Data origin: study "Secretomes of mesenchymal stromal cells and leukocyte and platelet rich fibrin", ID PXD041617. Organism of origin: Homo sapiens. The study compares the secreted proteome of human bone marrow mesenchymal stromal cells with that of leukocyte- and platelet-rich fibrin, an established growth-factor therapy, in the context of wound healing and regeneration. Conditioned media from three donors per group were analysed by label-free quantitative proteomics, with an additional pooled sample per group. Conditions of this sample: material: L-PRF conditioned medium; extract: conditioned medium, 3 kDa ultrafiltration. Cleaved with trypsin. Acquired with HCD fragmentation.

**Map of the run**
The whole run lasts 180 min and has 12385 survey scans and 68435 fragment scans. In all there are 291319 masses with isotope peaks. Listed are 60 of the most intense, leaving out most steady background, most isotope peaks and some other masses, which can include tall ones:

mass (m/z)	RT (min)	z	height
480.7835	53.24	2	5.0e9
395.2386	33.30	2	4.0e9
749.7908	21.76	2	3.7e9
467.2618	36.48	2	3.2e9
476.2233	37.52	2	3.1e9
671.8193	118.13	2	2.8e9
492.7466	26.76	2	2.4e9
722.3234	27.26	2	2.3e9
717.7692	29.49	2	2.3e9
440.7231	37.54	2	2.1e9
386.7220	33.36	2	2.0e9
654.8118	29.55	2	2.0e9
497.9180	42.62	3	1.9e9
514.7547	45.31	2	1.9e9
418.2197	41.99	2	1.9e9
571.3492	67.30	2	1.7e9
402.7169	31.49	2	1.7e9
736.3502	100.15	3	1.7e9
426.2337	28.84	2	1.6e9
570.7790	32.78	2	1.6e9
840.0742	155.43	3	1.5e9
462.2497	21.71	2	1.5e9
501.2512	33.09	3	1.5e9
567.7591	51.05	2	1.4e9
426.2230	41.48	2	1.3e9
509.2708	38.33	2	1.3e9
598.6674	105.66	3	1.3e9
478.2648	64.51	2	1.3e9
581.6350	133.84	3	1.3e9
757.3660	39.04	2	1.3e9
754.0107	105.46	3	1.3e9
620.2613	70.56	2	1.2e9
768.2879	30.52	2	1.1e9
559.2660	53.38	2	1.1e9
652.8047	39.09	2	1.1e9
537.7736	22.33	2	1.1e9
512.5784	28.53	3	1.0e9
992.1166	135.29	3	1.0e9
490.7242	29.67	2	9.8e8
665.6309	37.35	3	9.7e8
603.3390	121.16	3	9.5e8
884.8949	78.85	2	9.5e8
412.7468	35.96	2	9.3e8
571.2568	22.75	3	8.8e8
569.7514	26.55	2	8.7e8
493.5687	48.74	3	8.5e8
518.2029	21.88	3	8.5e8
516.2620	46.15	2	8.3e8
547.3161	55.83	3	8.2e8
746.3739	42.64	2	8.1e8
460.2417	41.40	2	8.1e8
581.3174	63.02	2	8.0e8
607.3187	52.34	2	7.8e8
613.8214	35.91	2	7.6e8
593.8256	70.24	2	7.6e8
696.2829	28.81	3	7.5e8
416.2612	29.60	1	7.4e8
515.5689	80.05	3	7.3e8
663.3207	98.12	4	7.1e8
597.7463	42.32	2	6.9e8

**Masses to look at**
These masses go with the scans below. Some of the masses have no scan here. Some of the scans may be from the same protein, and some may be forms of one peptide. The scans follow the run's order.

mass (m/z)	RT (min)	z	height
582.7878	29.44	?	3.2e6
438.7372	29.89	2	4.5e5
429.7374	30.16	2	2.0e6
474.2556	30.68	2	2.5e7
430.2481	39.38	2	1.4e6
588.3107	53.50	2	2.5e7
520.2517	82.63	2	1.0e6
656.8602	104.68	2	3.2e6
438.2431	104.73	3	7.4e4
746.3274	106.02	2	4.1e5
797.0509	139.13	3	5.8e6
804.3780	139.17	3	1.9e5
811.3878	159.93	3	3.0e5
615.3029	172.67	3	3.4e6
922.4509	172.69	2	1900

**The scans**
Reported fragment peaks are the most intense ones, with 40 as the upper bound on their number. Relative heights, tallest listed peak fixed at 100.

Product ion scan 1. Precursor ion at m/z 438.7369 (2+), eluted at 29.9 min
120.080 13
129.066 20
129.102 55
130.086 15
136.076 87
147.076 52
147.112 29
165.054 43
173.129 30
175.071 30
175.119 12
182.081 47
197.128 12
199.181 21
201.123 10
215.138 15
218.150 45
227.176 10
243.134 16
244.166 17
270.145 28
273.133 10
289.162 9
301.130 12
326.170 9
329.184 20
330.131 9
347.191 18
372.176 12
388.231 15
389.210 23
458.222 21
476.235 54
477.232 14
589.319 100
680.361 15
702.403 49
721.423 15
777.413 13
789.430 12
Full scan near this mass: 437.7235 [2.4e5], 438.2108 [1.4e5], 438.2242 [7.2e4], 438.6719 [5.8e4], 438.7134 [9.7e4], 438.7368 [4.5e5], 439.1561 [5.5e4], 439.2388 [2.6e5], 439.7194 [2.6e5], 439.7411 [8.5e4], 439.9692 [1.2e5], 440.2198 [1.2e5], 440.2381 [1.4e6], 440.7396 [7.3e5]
Peak annotations: y1 (147.112), y2 (218.150), y3 (347.191), y4 (476.235), y5 (589.319), y6 (702.403), y7 (789.430), b2 (175.071), y1-H2O (129.102), y1-NH3 (130.086), y2-NH3 (201.123), y3-H2O (329.184), y4-H2O (458.222), b3-H2O (270.145), a2 (147.076), internal LI-CO (199.181), internal IE-CO (215.138), internal LI (227.176), internal IE (243.134), internal EEA (330.131), internal IEE (372.176)
Top candidate: SSLIEEAK
Probability: 99%
Alternatives: none
From: Talin-1 (TLN1, Q9Y490)

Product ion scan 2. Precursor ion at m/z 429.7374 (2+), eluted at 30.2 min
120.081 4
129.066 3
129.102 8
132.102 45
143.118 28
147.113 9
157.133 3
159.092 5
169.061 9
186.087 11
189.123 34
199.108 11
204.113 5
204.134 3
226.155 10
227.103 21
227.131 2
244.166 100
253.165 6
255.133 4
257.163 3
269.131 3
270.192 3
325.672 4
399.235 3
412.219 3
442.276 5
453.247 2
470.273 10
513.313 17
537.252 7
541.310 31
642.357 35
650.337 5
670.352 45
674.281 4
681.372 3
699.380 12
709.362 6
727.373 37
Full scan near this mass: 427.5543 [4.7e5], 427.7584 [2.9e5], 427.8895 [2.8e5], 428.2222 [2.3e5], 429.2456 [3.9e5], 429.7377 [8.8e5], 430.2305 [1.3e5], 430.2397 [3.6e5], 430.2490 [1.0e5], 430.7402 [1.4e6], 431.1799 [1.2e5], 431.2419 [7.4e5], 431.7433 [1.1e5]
Peak annotations: y1 (132.102), y2 (189.123), b2 (270.192), b3 (399.235), b4 (470.273), b5 (541.310), b6 (670.352), b7 (727.373), b2-NH3 (253.165), b4-NH3 (453.247), b7-H2O (709.362), a4 (442.276), a5 (513.313), a6 (642.357), a7 (699.380)
Top candidate: LREAAEGL
Probability: 99%
Alternatives: none
From: Talin-1 (TLN1, Q9Y490) (or a close relative)

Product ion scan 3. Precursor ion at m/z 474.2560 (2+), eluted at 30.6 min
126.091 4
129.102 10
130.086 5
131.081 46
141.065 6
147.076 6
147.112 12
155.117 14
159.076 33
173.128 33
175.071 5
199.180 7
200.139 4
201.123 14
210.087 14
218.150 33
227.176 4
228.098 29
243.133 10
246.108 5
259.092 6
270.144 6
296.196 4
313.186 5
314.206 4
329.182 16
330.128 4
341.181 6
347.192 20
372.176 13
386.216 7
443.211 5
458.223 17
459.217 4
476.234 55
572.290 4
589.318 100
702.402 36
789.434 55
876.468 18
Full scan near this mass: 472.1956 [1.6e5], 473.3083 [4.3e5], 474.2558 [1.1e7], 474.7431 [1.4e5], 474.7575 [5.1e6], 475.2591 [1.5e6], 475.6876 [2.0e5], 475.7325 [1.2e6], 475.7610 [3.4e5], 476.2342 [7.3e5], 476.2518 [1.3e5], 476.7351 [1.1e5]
Relative to scan 1, this peptide measures about 71.04 Da heavier. The peaks in common include scan 1's y1, y2, y3, y4, y5, y6 and y7. Shifted by that mass: scan 1's b2 to 246.108 (b3 here).
Peak annotations: y1 (147.112), y2 (218.150), y3 (347.192), y4 (476.234), y5 (589.318), y6 (702.402), y7 (789.434), y8 (876.468), b2 (159.076), b3 (246.108), y1-H2O (129.102), y1-NH3 (130.086), y2-H2O (200.139), y2-NH3 (201.123), y3-H2O (329.182), y4-H2O (458.223), y5-NH3 (572.290), y7-H2O++ (386.216), b2-H2O (141.065), b3-H2O (228.098), b4-H2O (341.181), a2 (131.081), internal SS-CO (147.076), internal SS (175.071), internal LI-CO (199.180), internal LI (227.176), internal IE (243.133), internal EE (259.092), internal SLI-H2O (296.196), internal SLI (314.206), internal EEA (330.128), internal IEE (372.176), internal IEEA (443.211)
Top candidate: ASSLIEEAK
Probability: 99%
Alternatives: none
From: Talin-1 (TLN1, Q9Y490)

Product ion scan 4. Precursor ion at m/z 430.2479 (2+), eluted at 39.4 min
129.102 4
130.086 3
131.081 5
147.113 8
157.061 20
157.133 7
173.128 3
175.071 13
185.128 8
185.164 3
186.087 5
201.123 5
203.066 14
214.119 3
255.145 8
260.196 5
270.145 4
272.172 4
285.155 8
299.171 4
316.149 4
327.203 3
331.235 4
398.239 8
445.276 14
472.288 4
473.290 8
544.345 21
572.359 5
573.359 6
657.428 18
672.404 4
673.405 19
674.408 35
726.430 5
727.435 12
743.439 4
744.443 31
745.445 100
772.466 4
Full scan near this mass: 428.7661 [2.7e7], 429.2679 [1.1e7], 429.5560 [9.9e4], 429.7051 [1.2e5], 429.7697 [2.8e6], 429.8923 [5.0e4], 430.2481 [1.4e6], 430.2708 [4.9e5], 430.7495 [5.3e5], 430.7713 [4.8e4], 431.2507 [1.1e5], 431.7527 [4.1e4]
Peak annotations: y1 (147.113), y2 (260.196), y3 (331.235), y4 (445.276), y5 (544.345), y6 (657.428), b2 (203.066), b3 (316.149), y1-H2O (129.102), y1-NH3 (130.086), a2 (175.071), internal VNA (285.155), internal NAI (299.171), internal LVN (327.203), internal LVNA (398.239)
Top candidate: SDLVNAIK
Probability: 99%
Alternatives: none
From: Talin-1 (TLN1, Q9Y490)

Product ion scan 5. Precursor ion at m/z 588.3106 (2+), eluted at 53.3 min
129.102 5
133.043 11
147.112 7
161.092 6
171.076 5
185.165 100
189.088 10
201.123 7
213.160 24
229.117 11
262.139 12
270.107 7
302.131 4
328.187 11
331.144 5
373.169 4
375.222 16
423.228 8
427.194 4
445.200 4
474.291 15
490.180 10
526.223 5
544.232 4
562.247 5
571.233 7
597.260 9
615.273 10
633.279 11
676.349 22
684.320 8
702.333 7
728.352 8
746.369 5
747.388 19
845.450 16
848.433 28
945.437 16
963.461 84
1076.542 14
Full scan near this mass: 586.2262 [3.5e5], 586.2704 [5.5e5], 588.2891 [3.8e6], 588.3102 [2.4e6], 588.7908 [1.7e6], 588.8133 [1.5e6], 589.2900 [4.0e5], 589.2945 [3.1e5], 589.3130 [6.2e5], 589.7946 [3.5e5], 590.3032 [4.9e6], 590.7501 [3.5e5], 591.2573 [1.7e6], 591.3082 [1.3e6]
Peak annotations: y1 (147.112), y2 (262.139), y3 (375.222), y4 (474.291), y6 (676.349), y7 (747.388), y8 (848.433), y9 (963.461), y10 (1076.542), b2 (213.160), b3 (328.187), b7 (702.333), y1-H2O (129.102), b7-H2O (684.320), a2 (185.165), internal LD-CO (201.123), internal LD (229.117), internal SDV (302.131), internal ASDV (373.169)
Top candidate: VLDTASDVLDK
Probability: 99%
Alternatives: none
From: Talin-1 (TLN1, Q9Y490)

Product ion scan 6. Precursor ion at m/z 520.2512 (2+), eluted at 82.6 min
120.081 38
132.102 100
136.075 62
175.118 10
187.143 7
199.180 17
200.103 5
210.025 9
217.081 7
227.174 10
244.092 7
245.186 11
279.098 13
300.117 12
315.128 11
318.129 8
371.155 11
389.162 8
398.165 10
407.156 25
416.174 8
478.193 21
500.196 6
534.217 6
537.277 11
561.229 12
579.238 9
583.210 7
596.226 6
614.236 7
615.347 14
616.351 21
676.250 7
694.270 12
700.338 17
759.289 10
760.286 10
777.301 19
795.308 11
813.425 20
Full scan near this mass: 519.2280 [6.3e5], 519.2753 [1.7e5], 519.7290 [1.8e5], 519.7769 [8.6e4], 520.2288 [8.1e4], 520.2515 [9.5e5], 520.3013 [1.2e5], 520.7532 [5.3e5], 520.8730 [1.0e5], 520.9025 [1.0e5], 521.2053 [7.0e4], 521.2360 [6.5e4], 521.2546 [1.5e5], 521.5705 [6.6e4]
Peak annotations: y1 (132.102), y2 (245.186), b2 (279.098), b3 (407.156), b4 (478.193), b5 (579.238), b6 (694.270), b7 (795.308), y2-H2O (227.174), b5-H2O (561.229), b7-H2O (777.301), internal QA (200.103), internal TD (217.081), internal DQ (244.092), internal TDT-H2O (300.117), internal DQA (315.128), internal TDT (318.129), internal DQAT (416.174), imm(Y) (136.075)
Top candidate: YDQATDTIL
Probability: 99%
Alternatives: none
From: Talin-1 (TLN1, Q9Y490)

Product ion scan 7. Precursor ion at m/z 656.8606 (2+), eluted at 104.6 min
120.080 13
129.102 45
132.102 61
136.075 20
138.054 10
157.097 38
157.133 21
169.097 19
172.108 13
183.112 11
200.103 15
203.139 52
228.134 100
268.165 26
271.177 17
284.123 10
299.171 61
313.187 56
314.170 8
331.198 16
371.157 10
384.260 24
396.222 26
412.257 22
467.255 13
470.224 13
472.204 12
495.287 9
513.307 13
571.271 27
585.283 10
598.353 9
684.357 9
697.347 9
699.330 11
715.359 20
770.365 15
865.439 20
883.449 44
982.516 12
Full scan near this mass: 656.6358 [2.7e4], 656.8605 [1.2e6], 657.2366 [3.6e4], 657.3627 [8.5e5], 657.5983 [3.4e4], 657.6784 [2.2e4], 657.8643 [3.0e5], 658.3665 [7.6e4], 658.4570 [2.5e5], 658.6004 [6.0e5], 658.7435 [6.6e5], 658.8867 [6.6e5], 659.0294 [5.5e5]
Peak annotations: y1 (132.102), y2 (203.139), y3 (331.198), y6 (598.353), b2 (157.097), b3 (228.134), b4 (299.171), b5 (412.257), b6 (513.307), b8 (715.359), b10 (883.449), b11 (982.516), y3-H2O (313.187), y3-NH3 (314.170), b6-H2O (495.287), b8-H2O (697.347), b10-H2O (865.439), a2 (129.102), a4 (271.177), a5 (384.260), internal PA (169.097), internal QA-CO (172.108), internal QA (200.103), internal PAV (268.165), internal DPA (284.123), internal SDPA (371.157), internal PAVQ (396.222)
Top candidate: GVAALTSDPAVQAI
Probability: 99%
Alternatives: none
From: Talin-1 (TLN1, Q9Y490)

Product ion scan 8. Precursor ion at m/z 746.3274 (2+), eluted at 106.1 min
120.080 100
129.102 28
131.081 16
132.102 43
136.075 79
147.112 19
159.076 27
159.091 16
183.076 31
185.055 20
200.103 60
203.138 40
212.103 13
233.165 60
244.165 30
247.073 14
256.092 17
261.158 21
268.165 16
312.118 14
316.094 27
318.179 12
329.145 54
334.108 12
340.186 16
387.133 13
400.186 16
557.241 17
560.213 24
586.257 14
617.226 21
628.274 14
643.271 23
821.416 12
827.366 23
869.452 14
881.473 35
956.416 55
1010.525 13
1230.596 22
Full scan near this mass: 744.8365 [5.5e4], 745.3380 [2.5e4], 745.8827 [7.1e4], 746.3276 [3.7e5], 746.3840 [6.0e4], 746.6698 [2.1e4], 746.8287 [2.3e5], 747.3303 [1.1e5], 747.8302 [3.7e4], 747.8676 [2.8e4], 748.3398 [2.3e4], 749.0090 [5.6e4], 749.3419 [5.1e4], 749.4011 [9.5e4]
Peak annotations: y1 (132.102), y2 (203.138), b2 (200.103), b3 (329.145), b4 (400.186), b5 (560.213), b6 (617.226), b8 (827.366), b9 (956.416), b2-NH3 (183.076), b3-NH3 (312.118), internal GPL (268.165), internal MDS-H2O (316.094), internal MDS (334.108), internal PLE (340.186), internal PLEMD (586.257)
Top candidate: AQEAC(cam)GPLEMDSAL
Probability: 99%
Alternatives: none
From: Talin-1 (TLN1, Q9Y490)

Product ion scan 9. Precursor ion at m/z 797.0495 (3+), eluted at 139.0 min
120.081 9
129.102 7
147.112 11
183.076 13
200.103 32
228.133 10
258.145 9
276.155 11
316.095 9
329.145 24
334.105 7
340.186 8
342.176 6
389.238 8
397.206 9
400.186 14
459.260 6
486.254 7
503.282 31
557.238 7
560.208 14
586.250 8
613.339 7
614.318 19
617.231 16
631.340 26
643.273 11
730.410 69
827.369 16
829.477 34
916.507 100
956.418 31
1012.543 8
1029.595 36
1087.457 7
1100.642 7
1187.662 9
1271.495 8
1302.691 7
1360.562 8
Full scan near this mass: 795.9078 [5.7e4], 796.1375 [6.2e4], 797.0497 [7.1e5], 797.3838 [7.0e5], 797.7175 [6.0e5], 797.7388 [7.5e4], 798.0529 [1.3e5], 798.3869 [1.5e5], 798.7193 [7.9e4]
Against scan 8, this peptide measures about 897.49 Da heavier. Shared peaks include scan 8's b2, b3, b4, b5, b6, b8 and b9. Moved by the same mass: scan 8's y1 to 1029.595 (y9 here), y2 to 1100.642 (y10 here).
Peak annotations: y1 (147.112), y2 (276.155), y3 (389.238), y4 (503.282), y5 (631.340), y6 (730.410), y7 (829.477), y8 (916.507), y9 (1029.595), y10 (1100.642), y11 (1187.662), y12 (1302.691), b2 (200.103), b3 (329.145), b4 (400.186), b5 (560.208), b6 (617.231), b8 (827.369), b9 (956.418), b10 (1087.457), b13 (1360.562), y1-H2O (129.102), y2-H2O (258.145), y4-NH3 (486.254), y5-H2O (613.339), y5-NH3 (614.318), b2-NH3 (183.076), b12-H2O (1271.495), internal VQ (228.133), internal MDS-H2O (316.095), internal MDS (334.105), internal PLE (340.186), internal VQN (342.176), internal GPLE (397.206), internal PLEMD (586.250)
Top candidate: AQEAC(cam)GPLEMDSALSVVQNLEK
Probability: 99%
Alternatives: none
From: Talin-1 (TLN1, Q9Y490)

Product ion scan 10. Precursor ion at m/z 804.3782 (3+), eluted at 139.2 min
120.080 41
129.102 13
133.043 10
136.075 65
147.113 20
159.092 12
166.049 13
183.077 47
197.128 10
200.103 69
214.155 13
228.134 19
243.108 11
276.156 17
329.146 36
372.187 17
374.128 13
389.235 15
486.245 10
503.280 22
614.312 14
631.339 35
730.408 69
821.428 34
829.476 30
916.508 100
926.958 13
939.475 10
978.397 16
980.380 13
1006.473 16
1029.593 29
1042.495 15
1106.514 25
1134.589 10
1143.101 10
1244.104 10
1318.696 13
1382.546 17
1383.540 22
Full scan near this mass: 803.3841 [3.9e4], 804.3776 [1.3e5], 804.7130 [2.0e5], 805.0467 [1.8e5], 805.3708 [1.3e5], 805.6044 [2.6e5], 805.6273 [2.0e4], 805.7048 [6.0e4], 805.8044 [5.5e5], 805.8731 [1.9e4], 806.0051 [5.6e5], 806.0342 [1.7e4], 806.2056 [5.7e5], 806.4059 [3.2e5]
Relative to scan 9, this peptide measures about 21.99 Da heavier. The peaks in common include scan 9's y2, y3, y4, y5, y6, y7, y8 and y9. Shifted by that mass: scan 9's b9 to 978.397.
Peak annotations: y1 (147.113), y2 (276.156), y3 (389.235), y4 (503.280), y5 (631.339), y6 (730.408), y7 (829.476), y8 (916.508), y9 (1029.593), y18++ (1006.473), y20++ (1106.514), b2 (200.103), b3 (329.146), b9 (978.397), y1-H2O (129.102), y5-NH3 (614.312), b2-NH3 (183.077), internal VQ (228.134), internal QN (243.108), imm(C(cam)) (133.043)
Top candidate: AQEAC(cam)GPLEMDSALSVVQNLEK, carrying a sodium ion in place of a proton (+21.982 Da) at an undetermined site
Probability: 90%
Alternatives: none
From: Talin-1 (TLN1, Q9Y490)

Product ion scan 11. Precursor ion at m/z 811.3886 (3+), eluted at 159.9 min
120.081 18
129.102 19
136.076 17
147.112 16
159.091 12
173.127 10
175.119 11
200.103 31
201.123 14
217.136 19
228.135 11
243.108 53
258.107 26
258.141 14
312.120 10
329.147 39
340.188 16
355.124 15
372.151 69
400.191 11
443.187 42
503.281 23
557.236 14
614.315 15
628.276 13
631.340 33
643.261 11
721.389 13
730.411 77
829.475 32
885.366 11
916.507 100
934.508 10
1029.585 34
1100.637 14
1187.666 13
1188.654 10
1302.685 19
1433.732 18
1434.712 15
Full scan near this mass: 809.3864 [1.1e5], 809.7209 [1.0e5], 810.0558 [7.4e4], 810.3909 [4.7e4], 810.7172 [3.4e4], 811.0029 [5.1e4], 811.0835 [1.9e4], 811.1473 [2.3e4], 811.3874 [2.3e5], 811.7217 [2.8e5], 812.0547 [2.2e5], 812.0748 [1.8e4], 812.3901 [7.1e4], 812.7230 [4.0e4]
Compared with scan 9, this peptide measures about 43.02 Da heavier. Recurring here: that scan's y5, y6, y7, y8, y9, y10, y11 and y12.
Peak annotations: y1 (147.112), y4 (503.281), y5 (631.340), y6 (730.411), y7 (829.475), y8 (916.507), y9 (1029.585), y10 (1100.637), y11 (1187.666), y12 (1302.685), y13 (1433.732), b2 (243.108), b3 (372.151), b4 (443.187), y1-H2O (129.102), y2-H2O (258.141), y5-NH3 (614.315), b3-NH3 (355.124), internal LS-CO (173.127), internal LS (201.123), internal VQ (228.135), internal QE (258.107), internal QEA (329.147), internal PLE (340.188)
Top candidate: (carb)-AQEAC(cam)GPLEMDSALSVVQNLEK
Probability: 90%
Alternatives: none
From: Talin-1 (TLN1, Q9Y490)

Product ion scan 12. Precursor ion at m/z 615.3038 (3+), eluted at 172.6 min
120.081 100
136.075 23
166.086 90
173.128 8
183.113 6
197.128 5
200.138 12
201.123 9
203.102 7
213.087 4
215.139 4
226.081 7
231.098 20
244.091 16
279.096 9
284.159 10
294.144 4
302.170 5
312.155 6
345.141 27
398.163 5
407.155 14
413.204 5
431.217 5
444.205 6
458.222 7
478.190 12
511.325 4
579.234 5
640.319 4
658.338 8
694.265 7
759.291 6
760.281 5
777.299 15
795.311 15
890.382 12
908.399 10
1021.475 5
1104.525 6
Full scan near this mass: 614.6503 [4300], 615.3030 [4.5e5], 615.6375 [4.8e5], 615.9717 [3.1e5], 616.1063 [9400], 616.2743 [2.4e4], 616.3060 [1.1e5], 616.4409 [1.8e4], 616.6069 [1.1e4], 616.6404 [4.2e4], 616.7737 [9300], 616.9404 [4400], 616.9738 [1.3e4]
Against scan 6, this peptide measures about 804.40 Da heavier. Recurring here: that scan's b2, b3, b4, b5, b6 and b7.
Peak annotations: y1 (166.086), b2 (279.096), b3 (407.155), b4 (478.190), b5 (579.234), b6 (694.265), b7 (795.311), b8 (908.399), b9 (1021.475), b7-H2O (777.299), b8-H2O (890.382), b10-H2O (1104.525), internal TV-CO (173.128), internal TV-H2O (183.113), internal TI-H2O (197.128), internal TV (201.123), internal TE-CO (203.102), internal TE-H2O (213.087), internal TI (215.139), internal TE (231.098), internal DQ (244.091), internal TVT-H2O (284.159), internal TVT (302.170), internal TEN (345.141), internal VTEN (444.205), internal TENI (458.222), imm(F) (120.081), imm(Y) (136.075)
Top candidate: YDQATDTILTVTENIF
Probability: 99%
Alternatives: none
From: Talin-1 (TLN1, Q9Y490)

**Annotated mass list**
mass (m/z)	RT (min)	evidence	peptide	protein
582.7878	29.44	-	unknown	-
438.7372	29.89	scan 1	SSLIEEAK	TLN1
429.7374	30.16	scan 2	LREAAEGL	TLN1 (or a close relative)
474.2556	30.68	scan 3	ASSLIEEAK	TLN1
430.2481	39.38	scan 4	SDLVNAIK	TLN1
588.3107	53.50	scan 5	VLDTASDVLDK	TLN1
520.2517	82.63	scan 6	YDQATDTIL	TLN1
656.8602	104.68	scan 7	GVAALTSDPAVQAI	TLN1
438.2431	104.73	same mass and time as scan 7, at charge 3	GVAALTSDPAVQAI	TLN1
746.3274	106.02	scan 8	AQEAC(cam)GPLEMDSAL	TLN1
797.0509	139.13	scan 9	AQEAC(cam)GPLEMDSALSVVQNLEK	TLN1
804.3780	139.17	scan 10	AQEAC(cam)GPLEMDSALSVVQNLEK, carrying a sodium ion in place of a proton (+21.982 Da) at an undetermined site	TLN1
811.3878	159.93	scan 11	(carb)-AQEAC(cam)GPLEMDSALSVVQNLEK	TLN1
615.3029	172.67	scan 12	YDQATDTILTVTENIF	TLN1
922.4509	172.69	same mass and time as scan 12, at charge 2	YDQATDTILTVTENIF	TLN1

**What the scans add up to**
- Scans 1, 2, 3, 4, 5, 6, 7, 8, 9, 10, 11 and 12: 10 peptides of Talin-1 (TLN1, Q9Y490). These scans cover residues 798-813, 834-841, 890-897, 1041-1062 and 1137-1170 of its 2541 residues. 1 of the peptides could also come from a close relative.